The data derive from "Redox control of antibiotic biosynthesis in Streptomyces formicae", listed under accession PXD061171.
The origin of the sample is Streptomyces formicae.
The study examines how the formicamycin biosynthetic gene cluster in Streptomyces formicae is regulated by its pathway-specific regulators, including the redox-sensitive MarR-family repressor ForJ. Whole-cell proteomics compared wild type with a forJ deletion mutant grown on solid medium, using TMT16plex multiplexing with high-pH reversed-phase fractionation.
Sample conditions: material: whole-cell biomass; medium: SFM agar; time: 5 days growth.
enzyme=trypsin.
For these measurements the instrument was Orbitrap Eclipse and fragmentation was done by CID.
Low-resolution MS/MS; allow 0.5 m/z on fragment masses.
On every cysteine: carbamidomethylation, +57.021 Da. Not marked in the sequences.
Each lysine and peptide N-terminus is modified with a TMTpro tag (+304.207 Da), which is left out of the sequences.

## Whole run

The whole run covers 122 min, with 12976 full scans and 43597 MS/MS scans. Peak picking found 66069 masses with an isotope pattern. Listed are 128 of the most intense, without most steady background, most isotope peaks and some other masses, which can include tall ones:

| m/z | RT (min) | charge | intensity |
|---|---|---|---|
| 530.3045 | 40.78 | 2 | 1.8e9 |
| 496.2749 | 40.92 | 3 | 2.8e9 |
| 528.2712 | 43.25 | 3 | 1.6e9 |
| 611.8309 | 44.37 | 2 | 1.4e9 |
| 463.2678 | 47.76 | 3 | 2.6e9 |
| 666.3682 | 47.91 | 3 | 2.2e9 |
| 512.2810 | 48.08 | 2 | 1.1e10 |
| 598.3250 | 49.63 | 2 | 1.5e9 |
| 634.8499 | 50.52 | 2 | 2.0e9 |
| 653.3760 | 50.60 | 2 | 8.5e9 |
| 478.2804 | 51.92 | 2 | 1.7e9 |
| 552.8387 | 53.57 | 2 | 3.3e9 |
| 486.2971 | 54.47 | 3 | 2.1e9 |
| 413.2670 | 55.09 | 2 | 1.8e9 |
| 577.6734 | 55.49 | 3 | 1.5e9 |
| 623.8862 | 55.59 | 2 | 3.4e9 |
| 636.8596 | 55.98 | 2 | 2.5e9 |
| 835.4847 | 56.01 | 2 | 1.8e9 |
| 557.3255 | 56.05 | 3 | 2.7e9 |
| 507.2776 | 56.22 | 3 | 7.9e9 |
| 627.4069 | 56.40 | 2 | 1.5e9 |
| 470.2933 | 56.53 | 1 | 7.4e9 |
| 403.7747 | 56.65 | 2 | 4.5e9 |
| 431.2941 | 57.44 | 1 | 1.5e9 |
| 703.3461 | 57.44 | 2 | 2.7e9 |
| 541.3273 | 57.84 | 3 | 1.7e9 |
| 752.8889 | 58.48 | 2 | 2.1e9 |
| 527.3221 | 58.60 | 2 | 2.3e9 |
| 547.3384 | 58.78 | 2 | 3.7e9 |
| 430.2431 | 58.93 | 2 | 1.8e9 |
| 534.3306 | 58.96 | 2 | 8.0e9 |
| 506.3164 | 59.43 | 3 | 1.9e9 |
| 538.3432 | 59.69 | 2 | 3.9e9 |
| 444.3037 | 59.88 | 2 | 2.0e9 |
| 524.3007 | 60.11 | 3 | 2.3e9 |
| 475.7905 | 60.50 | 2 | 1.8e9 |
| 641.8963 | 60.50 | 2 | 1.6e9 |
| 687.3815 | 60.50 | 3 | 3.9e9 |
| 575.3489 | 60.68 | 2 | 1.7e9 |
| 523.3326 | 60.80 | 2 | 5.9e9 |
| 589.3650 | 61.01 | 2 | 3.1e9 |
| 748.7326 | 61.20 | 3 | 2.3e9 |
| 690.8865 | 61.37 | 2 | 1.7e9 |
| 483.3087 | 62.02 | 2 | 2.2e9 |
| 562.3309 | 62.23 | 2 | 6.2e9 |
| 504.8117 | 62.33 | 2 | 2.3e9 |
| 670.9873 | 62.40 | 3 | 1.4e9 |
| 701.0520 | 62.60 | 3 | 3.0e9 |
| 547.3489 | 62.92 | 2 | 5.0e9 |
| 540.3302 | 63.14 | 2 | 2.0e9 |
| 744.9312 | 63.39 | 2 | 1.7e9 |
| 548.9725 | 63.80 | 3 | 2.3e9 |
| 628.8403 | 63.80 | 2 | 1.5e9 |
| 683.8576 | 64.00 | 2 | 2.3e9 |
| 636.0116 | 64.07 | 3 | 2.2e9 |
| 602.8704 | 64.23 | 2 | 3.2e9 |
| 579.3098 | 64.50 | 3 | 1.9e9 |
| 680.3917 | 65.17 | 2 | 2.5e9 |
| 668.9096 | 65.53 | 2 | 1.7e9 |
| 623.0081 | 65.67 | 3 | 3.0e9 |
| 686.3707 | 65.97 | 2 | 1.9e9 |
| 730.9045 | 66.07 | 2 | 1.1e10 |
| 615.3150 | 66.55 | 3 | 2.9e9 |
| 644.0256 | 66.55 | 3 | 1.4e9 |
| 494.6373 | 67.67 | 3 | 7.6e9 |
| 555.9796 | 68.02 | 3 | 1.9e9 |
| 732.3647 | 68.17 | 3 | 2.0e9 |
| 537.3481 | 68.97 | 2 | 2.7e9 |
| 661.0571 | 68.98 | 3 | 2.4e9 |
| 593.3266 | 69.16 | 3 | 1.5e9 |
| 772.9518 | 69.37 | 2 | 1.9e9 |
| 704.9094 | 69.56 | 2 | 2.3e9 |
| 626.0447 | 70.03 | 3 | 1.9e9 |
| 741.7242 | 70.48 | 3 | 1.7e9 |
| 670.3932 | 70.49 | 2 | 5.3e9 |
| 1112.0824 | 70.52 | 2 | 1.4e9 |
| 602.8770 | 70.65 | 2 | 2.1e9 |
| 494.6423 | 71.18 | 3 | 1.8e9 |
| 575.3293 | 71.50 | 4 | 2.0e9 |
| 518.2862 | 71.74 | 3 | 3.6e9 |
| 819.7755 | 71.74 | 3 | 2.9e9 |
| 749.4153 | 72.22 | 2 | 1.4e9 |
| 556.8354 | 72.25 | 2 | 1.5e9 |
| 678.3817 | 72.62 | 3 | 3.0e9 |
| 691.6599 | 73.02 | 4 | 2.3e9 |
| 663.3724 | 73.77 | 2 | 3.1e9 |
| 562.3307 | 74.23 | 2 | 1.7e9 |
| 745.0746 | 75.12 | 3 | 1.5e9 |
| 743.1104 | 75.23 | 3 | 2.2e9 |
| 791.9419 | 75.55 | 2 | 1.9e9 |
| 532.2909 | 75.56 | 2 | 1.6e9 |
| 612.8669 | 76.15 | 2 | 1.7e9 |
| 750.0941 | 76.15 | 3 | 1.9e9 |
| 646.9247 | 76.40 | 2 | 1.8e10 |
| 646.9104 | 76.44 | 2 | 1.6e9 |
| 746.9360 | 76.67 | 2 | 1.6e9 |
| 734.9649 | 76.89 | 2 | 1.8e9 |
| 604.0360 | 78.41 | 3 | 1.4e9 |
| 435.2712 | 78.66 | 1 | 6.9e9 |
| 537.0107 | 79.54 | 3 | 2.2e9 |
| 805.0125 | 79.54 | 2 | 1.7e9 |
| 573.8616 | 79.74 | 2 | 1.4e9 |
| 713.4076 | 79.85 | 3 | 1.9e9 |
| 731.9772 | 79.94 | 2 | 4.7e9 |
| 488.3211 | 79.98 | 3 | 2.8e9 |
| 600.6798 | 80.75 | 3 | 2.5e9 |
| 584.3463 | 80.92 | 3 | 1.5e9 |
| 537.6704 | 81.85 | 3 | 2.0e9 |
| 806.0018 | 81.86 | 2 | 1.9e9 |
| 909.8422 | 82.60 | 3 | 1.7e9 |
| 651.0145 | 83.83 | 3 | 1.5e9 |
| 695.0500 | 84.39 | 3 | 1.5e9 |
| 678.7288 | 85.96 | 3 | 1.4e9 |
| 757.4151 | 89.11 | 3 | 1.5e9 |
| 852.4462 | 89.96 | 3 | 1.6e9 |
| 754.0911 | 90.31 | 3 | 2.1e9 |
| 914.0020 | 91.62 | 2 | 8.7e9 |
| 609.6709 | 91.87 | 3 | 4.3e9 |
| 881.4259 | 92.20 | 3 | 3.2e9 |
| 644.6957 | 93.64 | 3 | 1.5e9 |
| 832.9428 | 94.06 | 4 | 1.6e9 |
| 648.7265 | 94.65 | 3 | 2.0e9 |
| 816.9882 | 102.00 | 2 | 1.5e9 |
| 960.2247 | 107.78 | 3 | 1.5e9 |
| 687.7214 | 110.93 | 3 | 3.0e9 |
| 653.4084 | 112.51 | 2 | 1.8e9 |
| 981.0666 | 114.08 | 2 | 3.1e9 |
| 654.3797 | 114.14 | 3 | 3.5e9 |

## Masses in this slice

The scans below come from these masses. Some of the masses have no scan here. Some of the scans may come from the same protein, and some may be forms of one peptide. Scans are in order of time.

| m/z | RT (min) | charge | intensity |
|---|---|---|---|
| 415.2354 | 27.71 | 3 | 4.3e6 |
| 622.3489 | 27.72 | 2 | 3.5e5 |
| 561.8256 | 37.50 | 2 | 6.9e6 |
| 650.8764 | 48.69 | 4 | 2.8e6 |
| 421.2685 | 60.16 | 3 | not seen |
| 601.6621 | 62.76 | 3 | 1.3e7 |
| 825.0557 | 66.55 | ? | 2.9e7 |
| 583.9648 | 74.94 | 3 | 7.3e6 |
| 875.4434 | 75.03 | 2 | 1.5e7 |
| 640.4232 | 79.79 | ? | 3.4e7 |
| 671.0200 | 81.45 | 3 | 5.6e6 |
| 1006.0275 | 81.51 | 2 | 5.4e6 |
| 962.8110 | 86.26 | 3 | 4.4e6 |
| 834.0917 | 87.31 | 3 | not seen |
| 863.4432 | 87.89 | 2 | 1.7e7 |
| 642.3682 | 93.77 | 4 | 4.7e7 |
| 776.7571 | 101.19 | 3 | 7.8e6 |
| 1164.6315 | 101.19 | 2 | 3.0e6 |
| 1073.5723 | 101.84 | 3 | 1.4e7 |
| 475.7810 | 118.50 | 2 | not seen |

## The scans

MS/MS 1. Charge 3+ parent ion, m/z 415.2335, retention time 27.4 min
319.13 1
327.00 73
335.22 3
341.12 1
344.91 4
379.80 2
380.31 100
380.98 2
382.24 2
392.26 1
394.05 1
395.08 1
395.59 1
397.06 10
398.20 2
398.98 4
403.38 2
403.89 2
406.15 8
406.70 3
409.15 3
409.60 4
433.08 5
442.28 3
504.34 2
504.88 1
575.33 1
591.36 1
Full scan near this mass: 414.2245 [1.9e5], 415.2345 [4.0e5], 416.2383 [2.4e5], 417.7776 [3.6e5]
Fragment ions: 442.28 is b1
Peptide candidates:
* HLNNTANR (prob. 90%)
Source protein: HlyC/CorC family transporter (J4032_21565, A0ABY3WM35)

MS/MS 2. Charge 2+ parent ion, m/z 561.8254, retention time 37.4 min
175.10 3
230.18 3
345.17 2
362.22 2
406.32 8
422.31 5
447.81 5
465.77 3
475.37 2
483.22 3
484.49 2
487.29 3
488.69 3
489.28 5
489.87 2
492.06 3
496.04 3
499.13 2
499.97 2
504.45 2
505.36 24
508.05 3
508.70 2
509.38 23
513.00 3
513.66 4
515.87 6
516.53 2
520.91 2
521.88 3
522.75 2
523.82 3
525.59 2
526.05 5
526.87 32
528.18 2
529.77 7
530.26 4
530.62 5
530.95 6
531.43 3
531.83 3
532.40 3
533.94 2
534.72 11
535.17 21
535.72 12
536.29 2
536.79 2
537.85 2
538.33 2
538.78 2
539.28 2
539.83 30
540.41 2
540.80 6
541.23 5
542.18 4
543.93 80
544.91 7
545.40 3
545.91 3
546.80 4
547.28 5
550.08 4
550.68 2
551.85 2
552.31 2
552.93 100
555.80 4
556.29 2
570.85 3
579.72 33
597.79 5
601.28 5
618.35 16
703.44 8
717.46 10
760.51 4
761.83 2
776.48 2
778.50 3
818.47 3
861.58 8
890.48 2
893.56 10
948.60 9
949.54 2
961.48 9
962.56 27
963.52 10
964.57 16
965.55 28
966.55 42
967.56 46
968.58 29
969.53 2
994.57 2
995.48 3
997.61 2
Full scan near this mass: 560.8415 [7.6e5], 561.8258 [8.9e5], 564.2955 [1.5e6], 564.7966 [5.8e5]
Fragment ions: 175.10 is y1, 618.35 is y6, 717.46 is y7, 406.32 is b1, 505.36 is b2, 703.44 is b4, 760.51 is b5, 861.58 is b6, 948.60 is b7, 487.29 is b2-H2O, 552.93 is precursor-H2O++, 949.54 is b7 isotope
Peptide candidates:
* TVPTGTSR (prob. 98%)
Source protein: Enoyl-CoA hydratase (KY5_1887c, A0A291Q5Y6)

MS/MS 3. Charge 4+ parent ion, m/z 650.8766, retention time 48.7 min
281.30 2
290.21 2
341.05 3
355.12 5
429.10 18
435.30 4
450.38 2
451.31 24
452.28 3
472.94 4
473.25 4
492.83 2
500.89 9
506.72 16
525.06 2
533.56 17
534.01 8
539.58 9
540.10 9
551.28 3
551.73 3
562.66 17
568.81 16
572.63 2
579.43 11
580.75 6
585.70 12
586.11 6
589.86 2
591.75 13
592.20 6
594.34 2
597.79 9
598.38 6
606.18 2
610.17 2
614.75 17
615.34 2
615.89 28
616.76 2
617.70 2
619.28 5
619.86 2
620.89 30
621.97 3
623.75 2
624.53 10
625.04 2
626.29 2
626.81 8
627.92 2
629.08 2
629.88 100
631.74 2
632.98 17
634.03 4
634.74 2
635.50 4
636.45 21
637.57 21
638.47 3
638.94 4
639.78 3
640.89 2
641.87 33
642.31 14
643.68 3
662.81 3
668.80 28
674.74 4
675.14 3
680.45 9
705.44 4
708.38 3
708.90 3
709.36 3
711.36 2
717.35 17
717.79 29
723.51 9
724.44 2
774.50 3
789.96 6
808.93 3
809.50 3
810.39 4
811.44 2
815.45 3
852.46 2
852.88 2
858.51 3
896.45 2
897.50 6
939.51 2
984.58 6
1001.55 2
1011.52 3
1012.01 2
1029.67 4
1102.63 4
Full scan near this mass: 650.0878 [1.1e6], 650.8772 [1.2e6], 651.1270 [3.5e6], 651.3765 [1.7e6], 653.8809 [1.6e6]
Fragment ions: 451.31 is y1, 579.43 is y2, 636.45 is y3, 723.51 is y4, 810.39 is y5, 897.50 is y6, 984.58 is y7, 568.81 is b10+++, 597.79 is b11+++, 626.81 is b12+++, 705.44 is y4-H2O, 533.56 is y8-H2O++, 620.89 is b12-H2O+++, 717.79 is y11++ or b15+++, 452.28 is y1 isotope, 724.44 is y4 isotope, 811.44 is y5 isotope
Peptide candidates:
* KDVQSHITVSSSSGQK (prob. 99%)
Source protein: Putative lipoprotein (KY5_3401, A0A291Q9P6)

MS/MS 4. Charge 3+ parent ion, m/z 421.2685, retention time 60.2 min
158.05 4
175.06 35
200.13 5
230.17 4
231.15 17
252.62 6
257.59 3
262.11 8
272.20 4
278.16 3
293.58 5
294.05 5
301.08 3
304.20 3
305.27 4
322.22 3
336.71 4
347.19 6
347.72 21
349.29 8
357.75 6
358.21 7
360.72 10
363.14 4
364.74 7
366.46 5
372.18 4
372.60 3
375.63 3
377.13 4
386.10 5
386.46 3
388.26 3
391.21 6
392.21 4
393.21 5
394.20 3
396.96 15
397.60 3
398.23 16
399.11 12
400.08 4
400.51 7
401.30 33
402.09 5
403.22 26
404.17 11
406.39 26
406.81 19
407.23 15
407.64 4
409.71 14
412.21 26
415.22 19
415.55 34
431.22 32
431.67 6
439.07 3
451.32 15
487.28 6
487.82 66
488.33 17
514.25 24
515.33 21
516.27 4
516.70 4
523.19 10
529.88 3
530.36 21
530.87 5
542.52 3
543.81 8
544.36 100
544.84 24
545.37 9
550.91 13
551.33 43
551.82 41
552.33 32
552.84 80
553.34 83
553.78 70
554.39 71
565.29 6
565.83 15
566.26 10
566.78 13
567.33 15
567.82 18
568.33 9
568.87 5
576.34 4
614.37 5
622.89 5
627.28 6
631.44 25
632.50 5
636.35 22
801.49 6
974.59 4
Fragment ions: 175.06 is y1, 401.30 is y3, 530.36 is y4, 801.49 is y7, 231.15 is b1++, 431.22 is b5++, 974.59 is b6, 487.82 is b6++, 544.36 is b7++, 631.44 is y5 or b3, 415.55 is precursor-H2O+++
Peptide candidates:
* RAVTELLR (prob. 98%)
Source protein: tRNA nucleotidyltransferase (KY5_4047c, A0A291QC85)

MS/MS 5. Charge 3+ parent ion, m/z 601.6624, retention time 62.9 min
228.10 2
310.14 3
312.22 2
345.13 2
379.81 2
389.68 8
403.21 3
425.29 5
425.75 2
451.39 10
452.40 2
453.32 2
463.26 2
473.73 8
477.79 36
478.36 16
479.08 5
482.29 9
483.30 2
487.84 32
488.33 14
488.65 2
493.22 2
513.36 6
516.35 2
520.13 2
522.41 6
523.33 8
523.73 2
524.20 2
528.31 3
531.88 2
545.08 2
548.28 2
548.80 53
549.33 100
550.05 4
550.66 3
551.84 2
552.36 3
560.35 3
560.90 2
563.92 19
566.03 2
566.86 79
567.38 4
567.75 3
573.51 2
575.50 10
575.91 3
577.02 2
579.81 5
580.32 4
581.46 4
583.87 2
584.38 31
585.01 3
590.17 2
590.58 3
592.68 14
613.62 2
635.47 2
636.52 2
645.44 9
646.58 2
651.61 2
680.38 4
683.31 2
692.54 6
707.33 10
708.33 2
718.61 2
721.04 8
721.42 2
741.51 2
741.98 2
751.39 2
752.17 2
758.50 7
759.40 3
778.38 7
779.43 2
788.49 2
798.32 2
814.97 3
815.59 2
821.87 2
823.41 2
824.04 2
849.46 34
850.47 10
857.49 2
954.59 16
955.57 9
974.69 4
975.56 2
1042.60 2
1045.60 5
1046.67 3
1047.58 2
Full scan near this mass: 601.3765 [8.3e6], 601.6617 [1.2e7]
Fragment ions: 312.22 is y2, 425.29 is y3, 482.29 is y4, 645.44 is y5, 758.50 is y6, 857.49 is y7, 954.59 is y8, 477.79 is y8++, 513.36 is y9++, 548.80 is y10++, 721.42 is y13++, 707.33 is b4, 778.38 is b5, 389.68 is b5++, 849.46 is b6, 473.73 is b7++, 1045.60 is b8, 523.33 is b8++, 579.81 is b9++, 814.97 is b13++, 483.30 is y4 isotope, 646.58 is y5 isotope, 708.33 is b4 isotope, 759.40 is y6 isotope, 779.43 is b5 isotope, 850.47 is b6 isotope, 955.57 is y8 isotope, 1046.67 is b8 isotope
Peptide candidates:
* GTEDAAPVLYGIHR (prob. 99%)
Source protein: Putative regulatory protein (KY5_1674c, A0A291Q521)

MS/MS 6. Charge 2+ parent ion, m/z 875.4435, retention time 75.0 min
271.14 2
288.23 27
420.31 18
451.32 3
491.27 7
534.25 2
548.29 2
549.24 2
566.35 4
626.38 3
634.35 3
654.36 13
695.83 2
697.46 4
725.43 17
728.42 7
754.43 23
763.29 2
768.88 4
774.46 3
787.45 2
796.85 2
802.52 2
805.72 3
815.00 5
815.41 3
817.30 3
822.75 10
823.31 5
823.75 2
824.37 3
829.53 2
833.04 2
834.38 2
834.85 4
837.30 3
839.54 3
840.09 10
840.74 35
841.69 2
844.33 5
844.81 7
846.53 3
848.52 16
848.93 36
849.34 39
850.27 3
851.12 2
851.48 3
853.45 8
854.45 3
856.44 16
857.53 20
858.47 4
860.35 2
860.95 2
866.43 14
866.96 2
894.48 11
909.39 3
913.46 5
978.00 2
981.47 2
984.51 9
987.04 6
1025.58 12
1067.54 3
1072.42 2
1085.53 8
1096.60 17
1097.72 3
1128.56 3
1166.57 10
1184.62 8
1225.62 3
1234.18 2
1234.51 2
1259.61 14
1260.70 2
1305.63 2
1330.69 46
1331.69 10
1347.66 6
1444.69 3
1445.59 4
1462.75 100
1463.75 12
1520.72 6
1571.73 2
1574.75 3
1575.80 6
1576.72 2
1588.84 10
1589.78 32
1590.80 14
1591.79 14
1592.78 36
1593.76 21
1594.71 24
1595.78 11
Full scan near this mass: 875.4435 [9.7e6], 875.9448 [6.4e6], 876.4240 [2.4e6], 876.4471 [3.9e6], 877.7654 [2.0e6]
Fragment ions: 288.23 is y2, 566.35 is y4, 894.48 is y8, 1025.58 is y9, 1096.60 is y10, 1259.61 is y11, 1330.69 is y12, 420.31 is b1, 491.27 is b2, 654.36 is b3, 725.43 is b4, 856.44 is b5, 913.46 is b6, 984.51 is b7, 1085.53 is b8, 1184.62 is b9, 1347.66 is b10, 1462.75 is b11, 1575.80 is b12, 548.29 is y4-H2O, 1067.54 is b8-H2O, 1166.57 is b9-H2O, 1444.69 is b11-H2O, 626.38 is a3, 697.46 is a4, 866.43 is precursor-H2O++, 1097.72 is y10 isotope, 1260.70 is y11 isotope, 1331.69 is y12 isotope, 1463.75 is b11 isotope, 1576.72 is b12 isotope
Peptide candidates:
* DAYAMGATVYDLR (prob. 99%)
Source protein: tRNA-dependent lipid II--amino acid ligase (KY5_4039, A0A291QC39)

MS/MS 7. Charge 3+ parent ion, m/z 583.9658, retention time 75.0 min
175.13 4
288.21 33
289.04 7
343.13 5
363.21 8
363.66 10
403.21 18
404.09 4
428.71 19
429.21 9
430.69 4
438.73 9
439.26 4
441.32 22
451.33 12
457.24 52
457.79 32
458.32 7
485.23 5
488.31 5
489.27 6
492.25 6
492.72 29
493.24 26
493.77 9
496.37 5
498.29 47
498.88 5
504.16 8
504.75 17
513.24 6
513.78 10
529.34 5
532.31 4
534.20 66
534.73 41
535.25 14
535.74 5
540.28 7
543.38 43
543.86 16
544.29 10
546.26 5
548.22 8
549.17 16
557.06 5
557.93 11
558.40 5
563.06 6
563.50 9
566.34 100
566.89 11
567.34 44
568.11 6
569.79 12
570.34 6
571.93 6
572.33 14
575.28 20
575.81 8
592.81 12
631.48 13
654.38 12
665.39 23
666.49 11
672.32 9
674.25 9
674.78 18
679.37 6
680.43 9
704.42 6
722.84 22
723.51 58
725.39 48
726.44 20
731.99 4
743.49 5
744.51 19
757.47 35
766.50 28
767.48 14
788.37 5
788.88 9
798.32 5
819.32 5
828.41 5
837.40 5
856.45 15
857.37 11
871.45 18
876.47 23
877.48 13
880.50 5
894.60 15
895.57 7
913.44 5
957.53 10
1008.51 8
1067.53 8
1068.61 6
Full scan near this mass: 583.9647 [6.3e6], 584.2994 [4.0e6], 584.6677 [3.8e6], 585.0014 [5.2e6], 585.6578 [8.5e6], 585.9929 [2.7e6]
Same neutral mass as scan 6, in a different charge state and at about the same time. Shared peaks include that scan's b3, b4, b5, b6, y2, y4 and y8.
Fragment ions: 175.13 is y1, 288.21 is y2, 403.21 is y3, 566.34 is y4, 665.39 is y5, 766.50 is y6, 837.40 is y7, 894.60 is y8, 513.24 is y9++, 654.38 is b3, 725.39 is b4, 856.45 is b5, 913.44 is b6, 457.24 is b6++, 492.72 is b7++, 543.38 is b8++, 592.81 is b9++, 674.25 is b10++, 731.99 is b11++, 788.88 is b12++, 876.47 is y8-H2O, 1008.51 is y9-NH3, 1067.53 is b8-H2O, 534.20 is b8-H2O++, 722.84 is b11-H2O++, 828.41 is a5, 404.09 is y3 isotope, 666.49 is y5 isotope, 726.44 is b4 isotope, 767.48 is y6 isotope, 857.37 is b5 isotope, 877.48 is y8-H2O isotope, 895.57 is y8 isotope, 1068.61 is b8-H2O isotope
Peptide candidates:
* DAYAMGATVYDLR (prob. 99%)
Source protein: tRNA-dependent lipid II--amino acid ligase (KY5_4039, A0A291QC39)

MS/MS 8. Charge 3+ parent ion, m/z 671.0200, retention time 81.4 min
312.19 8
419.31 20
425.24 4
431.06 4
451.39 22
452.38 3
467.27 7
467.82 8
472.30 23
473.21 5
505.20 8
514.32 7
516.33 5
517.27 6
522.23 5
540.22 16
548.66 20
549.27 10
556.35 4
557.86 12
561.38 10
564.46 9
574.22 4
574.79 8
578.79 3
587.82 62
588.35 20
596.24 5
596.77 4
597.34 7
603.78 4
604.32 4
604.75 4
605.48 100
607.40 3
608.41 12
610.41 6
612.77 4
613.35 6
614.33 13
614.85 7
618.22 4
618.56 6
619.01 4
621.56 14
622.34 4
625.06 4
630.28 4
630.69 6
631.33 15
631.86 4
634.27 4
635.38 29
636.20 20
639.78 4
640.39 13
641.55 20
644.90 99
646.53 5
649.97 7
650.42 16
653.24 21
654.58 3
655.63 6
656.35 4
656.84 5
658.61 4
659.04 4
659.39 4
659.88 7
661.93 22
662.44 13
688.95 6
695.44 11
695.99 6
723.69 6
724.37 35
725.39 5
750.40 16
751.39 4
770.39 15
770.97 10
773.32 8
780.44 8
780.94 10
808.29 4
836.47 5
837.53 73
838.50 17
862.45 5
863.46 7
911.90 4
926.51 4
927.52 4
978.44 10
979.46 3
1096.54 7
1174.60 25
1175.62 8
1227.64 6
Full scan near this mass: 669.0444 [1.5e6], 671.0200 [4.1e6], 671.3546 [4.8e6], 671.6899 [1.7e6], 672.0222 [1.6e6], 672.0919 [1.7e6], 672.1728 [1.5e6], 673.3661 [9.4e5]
Fragment ions: 472.30 is y4, 635.38 is y5, 750.40 is y6, 863.46 is y7, 978.44 is y8, 1174.60 is y10, 587.82 is y10++, 561.38 is b4, 724.37 is b5, 837.53 is b6, 419.31 is b6++, 631.33 is b10++, 688.95 is b11++, 770.39 is b12++, 780.94 is y14-H2O++, 473.21 is y4 isotope, 725.39 is b5 isotope, 751.39 is y6 isotope, 838.50 is b6 isotope, 979.46 is y8 isotope, 1175.62 is y10 isotope
Peptide candidates:
* AGGAYLPVDLDYPAER (prob. 99%)
Source protein: Siderophore biosynthesis non-ribosomal peptide synthetase modules (KY5_0291, A0A291Q0P4)

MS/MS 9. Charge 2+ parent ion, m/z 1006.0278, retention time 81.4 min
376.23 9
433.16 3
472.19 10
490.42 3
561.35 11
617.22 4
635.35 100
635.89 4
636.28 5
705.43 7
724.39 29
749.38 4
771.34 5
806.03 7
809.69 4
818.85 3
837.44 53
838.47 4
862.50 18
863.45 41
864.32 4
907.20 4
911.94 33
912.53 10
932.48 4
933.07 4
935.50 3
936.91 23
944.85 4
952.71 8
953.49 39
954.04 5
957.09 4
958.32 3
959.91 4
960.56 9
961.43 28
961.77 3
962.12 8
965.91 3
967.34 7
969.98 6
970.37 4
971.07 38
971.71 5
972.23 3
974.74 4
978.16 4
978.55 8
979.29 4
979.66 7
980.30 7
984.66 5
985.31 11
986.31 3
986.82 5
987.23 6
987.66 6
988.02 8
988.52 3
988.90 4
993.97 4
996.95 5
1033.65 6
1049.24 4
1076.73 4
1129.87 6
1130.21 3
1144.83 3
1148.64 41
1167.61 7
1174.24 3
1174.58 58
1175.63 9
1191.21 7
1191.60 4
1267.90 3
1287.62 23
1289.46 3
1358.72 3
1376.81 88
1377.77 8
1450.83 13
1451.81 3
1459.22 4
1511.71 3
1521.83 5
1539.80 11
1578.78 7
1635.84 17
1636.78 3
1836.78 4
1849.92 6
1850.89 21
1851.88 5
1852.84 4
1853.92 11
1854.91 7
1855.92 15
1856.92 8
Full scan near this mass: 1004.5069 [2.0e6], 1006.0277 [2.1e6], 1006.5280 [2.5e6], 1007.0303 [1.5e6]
Same neutral mass as scan 8, at another charge and at about the same time. Shared peaks include scan 8's b4, b5, b6, y4, y5, y7, y8 and y10.
Fragment ions: 472.19 is y4, 635.35 is y5, 863.45 is y7, 978.55 is y8, 1174.58 is y10, 1287.62 is y11, 1450.83 is y12, 1578.78 is y14, 1635.84 is y15, 376.23 is b1, 433.16 is b2, 490.42 is b3, 561.35 is b4, 724.39 is b5, 837.44 is b6, 1033.65 is b8, 1148.64 is b9, 1376.81 is b11, 1539.80 is b12, 617.22 is y5-H2O, 961.43 is y8-NH3, 1358.72 is b11-H2O, 838.47 is b6 isotope, 864.32 is y7 isotope, 1175.63 is y10 isotope, 1377.77 is b11 isotope, 1451.81 is y12 isotope
Peptide candidates:
* AGGAYLPVDLDYPAER (prob. 99%)
Source protein: Siderophore biosynthesis non-ribosomal peptide synthetase modules (KY5_0291, A0A291Q0P4)

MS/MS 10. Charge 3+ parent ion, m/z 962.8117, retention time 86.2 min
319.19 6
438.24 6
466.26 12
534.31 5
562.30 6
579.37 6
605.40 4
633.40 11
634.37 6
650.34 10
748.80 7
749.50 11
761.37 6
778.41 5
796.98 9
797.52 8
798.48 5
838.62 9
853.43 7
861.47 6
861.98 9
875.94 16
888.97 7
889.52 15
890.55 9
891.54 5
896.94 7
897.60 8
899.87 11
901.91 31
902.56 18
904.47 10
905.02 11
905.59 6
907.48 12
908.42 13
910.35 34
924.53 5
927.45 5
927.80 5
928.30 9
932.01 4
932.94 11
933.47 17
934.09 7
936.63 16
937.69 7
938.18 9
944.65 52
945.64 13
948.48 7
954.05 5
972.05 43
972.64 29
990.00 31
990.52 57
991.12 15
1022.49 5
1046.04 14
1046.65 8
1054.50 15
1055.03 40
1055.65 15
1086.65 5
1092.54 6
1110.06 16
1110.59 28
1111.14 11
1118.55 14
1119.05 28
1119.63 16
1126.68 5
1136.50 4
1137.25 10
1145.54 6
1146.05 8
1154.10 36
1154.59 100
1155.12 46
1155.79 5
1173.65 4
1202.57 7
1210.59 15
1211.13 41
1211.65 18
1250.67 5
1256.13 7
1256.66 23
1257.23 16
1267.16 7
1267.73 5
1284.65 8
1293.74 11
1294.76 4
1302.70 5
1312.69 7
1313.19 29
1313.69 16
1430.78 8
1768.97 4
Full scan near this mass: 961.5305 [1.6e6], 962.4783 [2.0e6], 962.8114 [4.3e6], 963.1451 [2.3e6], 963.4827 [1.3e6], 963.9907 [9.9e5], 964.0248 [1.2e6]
Fragment ions: no assignments
Peptide candidates: unknown

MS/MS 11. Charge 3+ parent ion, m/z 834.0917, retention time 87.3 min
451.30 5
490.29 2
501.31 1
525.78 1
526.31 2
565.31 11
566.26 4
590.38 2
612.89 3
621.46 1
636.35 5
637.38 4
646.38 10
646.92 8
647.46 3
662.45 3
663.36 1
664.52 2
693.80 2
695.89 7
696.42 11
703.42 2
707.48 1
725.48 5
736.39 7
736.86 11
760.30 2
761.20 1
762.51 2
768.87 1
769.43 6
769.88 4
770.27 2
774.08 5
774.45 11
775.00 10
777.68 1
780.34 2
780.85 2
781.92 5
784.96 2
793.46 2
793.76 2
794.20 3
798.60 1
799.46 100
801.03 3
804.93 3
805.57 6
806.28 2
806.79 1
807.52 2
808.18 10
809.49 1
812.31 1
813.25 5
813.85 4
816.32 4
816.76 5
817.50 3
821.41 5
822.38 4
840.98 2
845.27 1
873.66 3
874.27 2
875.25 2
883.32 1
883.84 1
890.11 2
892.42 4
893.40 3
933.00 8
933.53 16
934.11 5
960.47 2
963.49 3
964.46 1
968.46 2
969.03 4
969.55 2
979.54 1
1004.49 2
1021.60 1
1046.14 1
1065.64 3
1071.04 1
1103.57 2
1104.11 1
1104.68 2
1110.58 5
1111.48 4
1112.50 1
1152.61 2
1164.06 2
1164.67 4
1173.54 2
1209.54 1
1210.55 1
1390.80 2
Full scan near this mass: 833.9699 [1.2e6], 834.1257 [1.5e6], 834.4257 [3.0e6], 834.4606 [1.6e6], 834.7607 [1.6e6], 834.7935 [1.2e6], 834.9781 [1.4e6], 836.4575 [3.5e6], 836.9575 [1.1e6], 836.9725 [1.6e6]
Fragment ions: 565.31 is y5, 636.35 is y6, 821.41 is y8, 892.42 is y9, 963.49 is y10, 1110.58 is y11, 933.00 is b16++, 799.46 is b6-NH3, 646.38 is b10++ or a4, 566.26 is y5 isotope, 893.40 is y9 isotope, 964.46 is y10 isotope, 1111.48 is y11 isotope
Peptide candidates:
* QSGPAAYAQLVFAANAAGM[+15.9949]DAR (prob. 99%)
Source protein: Putative secreted protein (KY5_2393, A0A291Q6R1)

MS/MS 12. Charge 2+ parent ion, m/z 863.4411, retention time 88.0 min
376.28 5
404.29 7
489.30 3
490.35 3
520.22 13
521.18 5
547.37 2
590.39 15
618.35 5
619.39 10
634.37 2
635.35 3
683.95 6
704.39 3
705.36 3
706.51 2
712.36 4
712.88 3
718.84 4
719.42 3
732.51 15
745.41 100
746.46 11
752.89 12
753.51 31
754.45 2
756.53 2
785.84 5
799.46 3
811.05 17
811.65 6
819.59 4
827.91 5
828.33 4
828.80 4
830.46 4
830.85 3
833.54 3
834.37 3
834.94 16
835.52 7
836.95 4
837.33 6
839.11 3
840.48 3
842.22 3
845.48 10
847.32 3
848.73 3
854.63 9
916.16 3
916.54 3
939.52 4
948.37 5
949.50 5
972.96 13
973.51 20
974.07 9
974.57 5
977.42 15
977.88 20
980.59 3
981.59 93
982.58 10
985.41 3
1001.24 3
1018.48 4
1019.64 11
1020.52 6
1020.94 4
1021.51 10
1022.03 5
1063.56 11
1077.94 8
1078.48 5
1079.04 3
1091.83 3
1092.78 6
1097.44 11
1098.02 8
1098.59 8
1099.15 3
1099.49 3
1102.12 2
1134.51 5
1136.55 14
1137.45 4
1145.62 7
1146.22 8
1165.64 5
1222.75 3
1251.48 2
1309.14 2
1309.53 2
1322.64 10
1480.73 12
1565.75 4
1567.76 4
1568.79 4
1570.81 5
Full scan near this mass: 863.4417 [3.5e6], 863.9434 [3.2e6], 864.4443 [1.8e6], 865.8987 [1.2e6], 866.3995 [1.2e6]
Fragment ions: 745.41 is y6, 973.51 is y8, 1136.55 is y9, 1322.64 is y11, 404.29 is b1, 590.39 is b3, 753.51 is b4, 981.59 is b6, 1480.73 is b10, 376.28 is a1, 854.63 is precursor-H2O++, 746.46 is y6 isotope, 754.45 is b4 isotope, 982.58 is b6 isotope, 1137.45 is y9 isotope
Peptide candidates:
* VADYLDPWTDAR (prob. 99%)
Source protein: Alpha/beta hydrolase fold (KY5_7317c, A0A291QLL1)

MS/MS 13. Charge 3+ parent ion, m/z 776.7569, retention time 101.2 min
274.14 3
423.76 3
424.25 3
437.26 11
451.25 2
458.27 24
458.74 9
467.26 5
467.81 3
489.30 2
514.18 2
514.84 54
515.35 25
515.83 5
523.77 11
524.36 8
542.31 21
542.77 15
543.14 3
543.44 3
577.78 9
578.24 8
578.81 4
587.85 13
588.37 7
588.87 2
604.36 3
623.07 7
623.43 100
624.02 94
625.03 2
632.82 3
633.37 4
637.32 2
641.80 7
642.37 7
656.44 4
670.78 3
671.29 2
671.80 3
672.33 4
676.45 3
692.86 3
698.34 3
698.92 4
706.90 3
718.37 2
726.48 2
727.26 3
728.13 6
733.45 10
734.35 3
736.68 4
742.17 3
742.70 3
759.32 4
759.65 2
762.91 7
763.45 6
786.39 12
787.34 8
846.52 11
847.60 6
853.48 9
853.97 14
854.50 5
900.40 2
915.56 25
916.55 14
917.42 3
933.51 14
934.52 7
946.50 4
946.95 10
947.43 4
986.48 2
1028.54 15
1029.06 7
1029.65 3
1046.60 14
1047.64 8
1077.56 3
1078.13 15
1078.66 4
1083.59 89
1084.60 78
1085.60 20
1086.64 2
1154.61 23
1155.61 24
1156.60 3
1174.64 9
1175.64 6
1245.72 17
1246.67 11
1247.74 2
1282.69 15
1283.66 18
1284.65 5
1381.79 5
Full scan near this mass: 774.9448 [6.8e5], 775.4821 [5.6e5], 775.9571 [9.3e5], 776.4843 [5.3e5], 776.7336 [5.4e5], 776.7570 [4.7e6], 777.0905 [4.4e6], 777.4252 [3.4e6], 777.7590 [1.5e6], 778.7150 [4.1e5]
Fragment ions: 274.14 is y2, 437.26 is y3, 786.39 is y5, 986.48 is y7, 1083.59 is y8, 542.31 is y8++, 1154.61 is y9, 577.78 is y9++, 1282.69 is y10, 698.34 is y11++, 489.30 is b2, 604.36 is b3, 733.45 is b4, 846.52 is b5, 933.51 is b6, 1046.60 is b7, 1174.64 is b8, 587.85 is b8++, 1245.72 is b9, 853.48 is b13++, 946.50 is b14++, 1077.56 is b16++, 915.56 is b6-H2O, 623.43 is y4 or b9++, 1028.54 is b15++ or b7-H2O, 734.35 is b4 isotope, 847.60 is b5 isotope, 916.55 is b6-H2O isotope, 934.52 is b6 isotope, 1047.64 is b7 isotope, 1175.64 is b8 isotope, 1246.67 is b9 isotope
Peptide candidates:
* LADELSIQAPSLYWYVR (prob. 99%)
Source protein: Transcriptional regulator, TetR family (KY5_4078c, A0A291QC63)

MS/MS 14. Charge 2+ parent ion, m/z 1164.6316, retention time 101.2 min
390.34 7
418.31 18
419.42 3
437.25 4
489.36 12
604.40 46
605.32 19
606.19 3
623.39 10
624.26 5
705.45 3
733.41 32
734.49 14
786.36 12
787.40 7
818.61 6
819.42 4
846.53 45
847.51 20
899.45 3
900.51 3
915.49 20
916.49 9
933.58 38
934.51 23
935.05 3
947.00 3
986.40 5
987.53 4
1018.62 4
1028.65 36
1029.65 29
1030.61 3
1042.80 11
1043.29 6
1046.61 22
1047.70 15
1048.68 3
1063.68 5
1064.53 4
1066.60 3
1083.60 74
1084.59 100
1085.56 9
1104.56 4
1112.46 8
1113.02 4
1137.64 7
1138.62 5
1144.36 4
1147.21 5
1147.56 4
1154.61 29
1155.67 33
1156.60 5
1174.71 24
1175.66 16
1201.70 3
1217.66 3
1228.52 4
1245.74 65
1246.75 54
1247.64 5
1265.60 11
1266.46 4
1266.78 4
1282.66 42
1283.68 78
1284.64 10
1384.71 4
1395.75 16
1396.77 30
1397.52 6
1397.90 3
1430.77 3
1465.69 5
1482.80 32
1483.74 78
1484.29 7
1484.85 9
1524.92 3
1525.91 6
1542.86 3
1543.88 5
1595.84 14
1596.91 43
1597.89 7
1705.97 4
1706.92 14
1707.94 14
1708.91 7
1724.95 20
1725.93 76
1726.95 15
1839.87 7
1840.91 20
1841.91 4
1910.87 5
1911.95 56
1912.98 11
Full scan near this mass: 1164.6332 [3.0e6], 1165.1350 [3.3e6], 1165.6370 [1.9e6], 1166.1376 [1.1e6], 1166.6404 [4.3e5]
The same neutral mass as scan 13, in a different charge state and at about the same time. The peaks in common include that scan's b8, b9, y3, y5, y7, y8, y9 and y10.
Fragment ions: 437.25 is y3, 623.39 is y4, 786.36 is y5, 899.45 is y6, 986.40 is y7, 1083.60 is y8, 1154.61 is y9, 1282.66 is y10, 1395.75 is y11, 1482.80 is y12, 1595.84 is y13, 1724.95 is y14, 1839.87 is y15, 418.31 is b1, 489.36 is b2, 604.40 is b3, 733.41 is b4, 846.53 is b5, 933.58 is b6, 1046.61 is b7, 1174.71 is b8, 1245.74 is b9, 1542.86 is b12, 1705.97 is b13, 1066.60 is y8-NH3, 1137.64 is y9-NH3, 1265.60 is y10-NH3, 1465.69 is y12-NH3, 1706.92 is y14-H2O, 915.49 is b6-H2O, 1028.65 is b7-H2O, 1524.92 is b12-H2O, 1525.91 is b12-NH3, 390.34 is a1, 705.45 is a4, 818.61 is a5, 1018.62 is a7, 1155.67 is precursor-H2O++, 419.42 is b1 isotope, 624.26 is y4 isotope, 734.49 is b4 isotope, 787.40 is y5 isotope, 847.51 is b5 isotope, 916.49 is b6-H2O isotope, 934.51 is b6 isotope, 987.53 is y7 isotope, 1029.65 is b7-H2O isotope, 1047.70 is b7 isotope, 1138.62 is y9-NH3 isotope, 1175.66 is b8 isotope, 1246.75 is b9 isotope, 1266.46 is y10-NH3 isotope
Peptide candidates:
* LADELSIQAPSLYWYVR (prob. 99%)
Source protein: Transcriptional regulator, TetR family (KY5_4078c, A0A291QC63)

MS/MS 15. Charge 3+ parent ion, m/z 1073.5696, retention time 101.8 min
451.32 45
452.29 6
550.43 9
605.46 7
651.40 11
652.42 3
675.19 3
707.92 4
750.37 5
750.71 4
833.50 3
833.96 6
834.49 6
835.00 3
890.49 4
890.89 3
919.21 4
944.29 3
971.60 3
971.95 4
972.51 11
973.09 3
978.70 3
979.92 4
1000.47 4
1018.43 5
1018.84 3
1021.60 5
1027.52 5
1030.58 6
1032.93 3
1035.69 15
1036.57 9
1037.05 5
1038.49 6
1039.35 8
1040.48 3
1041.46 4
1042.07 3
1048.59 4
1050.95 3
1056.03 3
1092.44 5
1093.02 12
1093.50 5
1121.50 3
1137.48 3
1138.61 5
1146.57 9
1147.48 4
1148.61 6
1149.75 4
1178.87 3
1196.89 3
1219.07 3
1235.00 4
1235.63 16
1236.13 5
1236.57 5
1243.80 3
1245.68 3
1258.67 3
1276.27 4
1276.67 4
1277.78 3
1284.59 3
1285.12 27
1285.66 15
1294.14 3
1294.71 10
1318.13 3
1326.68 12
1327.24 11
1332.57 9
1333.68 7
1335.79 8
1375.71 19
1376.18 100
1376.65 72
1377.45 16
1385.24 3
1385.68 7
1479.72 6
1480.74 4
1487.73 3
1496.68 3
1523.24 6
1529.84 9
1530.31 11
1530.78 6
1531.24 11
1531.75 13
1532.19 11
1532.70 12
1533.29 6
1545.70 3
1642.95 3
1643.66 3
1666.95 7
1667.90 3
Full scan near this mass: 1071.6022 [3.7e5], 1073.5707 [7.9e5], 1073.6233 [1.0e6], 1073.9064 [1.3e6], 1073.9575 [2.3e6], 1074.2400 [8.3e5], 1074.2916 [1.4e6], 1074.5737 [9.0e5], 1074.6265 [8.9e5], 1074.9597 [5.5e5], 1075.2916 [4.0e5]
Fragment ions: 451.32 is y1, 550.43 is y2, 651.40 is y3, 978.70 is y6, 1035.69 is y7, 1037.05 is y15++, 605.46 is b4, 890.49 is b7, 1018.43 is b8, 1146.57 is b10, 1332.57 is b11, 1479.72 is b12, 1093.02 is b18++, 1285.12 is b22++, 1243.80 is y9-H2O, 1000.47 is b8-H2O, 1376.18 is b24-H2O++, 452.29 is y1 isotope, 652.42 is y3 isotope, 1036.57 is y7 isotope, 1147.48 is b10 isotope, 1333.68 is b11 isotope, 1480.74 is b12 isotope
Peptide candidates:
* GAGDPSTQGAWFYNNSLIGDIVTVK (prob. 99%)
Source protein: Putative lipoprotein (KY5_3401, A0A291Q9P6)

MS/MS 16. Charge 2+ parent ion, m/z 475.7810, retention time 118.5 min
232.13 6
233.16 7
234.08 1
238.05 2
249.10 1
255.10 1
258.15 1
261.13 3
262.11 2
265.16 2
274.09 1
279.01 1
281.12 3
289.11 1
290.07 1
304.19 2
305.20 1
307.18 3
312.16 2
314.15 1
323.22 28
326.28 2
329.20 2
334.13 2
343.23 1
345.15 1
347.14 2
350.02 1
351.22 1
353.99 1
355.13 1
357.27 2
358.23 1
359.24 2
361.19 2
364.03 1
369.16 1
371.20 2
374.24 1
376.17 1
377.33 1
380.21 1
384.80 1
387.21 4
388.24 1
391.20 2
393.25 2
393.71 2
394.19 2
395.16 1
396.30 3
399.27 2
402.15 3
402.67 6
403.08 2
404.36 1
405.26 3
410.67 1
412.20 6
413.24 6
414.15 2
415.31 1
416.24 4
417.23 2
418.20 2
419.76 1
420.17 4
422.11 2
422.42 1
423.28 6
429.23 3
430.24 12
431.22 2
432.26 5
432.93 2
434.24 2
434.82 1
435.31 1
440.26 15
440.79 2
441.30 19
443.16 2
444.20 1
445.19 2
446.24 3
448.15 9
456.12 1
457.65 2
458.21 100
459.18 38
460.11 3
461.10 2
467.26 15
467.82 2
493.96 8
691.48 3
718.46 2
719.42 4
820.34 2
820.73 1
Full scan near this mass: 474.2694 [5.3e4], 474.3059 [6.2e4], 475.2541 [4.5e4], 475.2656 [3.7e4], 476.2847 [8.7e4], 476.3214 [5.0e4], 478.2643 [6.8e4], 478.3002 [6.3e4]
Fragment ions: no assignments
Peptide candidates: unassigned

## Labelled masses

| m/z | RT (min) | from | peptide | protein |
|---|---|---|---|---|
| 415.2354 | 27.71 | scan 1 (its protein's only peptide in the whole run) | HLNNTANR | HlyC/CorC family transporter (A0ABY3WM35) (rests on one peptide) |
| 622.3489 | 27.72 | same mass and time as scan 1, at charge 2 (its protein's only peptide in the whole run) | HLNNTANR | HlyC/CorC family transporter (A0ABY3WM35) (rests on one peptide) |
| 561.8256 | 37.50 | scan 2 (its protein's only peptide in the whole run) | TVPTGTSR | Enoyl-CoA hydratase (A0A291Q5Y6) (rests on one peptide) |
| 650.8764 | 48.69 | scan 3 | KDVQSHITVSSSSGQK | Putative lipoprotein (A0A291Q9P6) |
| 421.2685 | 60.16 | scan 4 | RAVTELLR | tRNA nucleotidyltransferase (A0A291QC85) |
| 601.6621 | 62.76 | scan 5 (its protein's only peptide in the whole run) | GTEDAAPVLYGIHR | Putative regulatory protein (A0A291Q521) (rests on one peptide) |
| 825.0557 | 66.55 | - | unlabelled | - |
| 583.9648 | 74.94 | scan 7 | DAYAMGATVYDLR | tRNA-dependent lipid II--amino acid ligase (A0A291QC39) |
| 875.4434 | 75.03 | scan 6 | DAYAMGATVYDLR | tRNA-dependent lipid II--amino acid ligase (A0A291QC39) |
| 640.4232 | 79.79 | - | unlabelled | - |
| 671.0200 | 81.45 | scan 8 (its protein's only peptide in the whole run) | AGGAYLPVDLDYPAER | Siderophore biosynthesis non-ribosomal peptide synthetase modules (A0A291Q0P4) (rests on one peptide) |
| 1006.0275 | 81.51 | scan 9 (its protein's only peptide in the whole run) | AGGAYLPVDLDYPAER | Siderophore biosynthesis non-ribosomal peptide synthetase modules (A0A291Q0P4) (rests on one peptide) |
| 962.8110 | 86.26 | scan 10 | unlabelled | - |
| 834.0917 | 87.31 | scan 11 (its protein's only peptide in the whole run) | QSGPAAYAQLVFAANAAGM[+15.9949]DAR | Putative secreted protein (A0A291Q6R1) (rests on one peptide) |
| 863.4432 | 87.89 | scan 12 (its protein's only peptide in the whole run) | VADYLDPWTDAR | Alpha/beta hydrolase fold (A0A291QLL1) (rests on one peptide) |
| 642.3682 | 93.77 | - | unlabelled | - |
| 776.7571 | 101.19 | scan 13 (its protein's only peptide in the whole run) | LADELSIQAPSLYWYVR | Transcriptional regulator, TetR family (A0A291QC63) (rests on one peptide) |
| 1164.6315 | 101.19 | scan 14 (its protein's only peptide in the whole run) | LADELSIQAPSLYWYVR | Transcriptional regulator, TetR family (A0A291QC63) (rests on one peptide) |
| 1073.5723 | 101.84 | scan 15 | GAGDPSTQGAWFYNNSLIGDIVTVK | Putative lipoprotein (A0A291Q9P6) |
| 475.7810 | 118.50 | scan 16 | unlabelled | - |

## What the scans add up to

- Scans 3 and 15: 2 peptides of Putative lipoprotein (KY5_3401, A0A291Q9P6). These scans cover residues 174-189 and 352-376 of its 405 residues.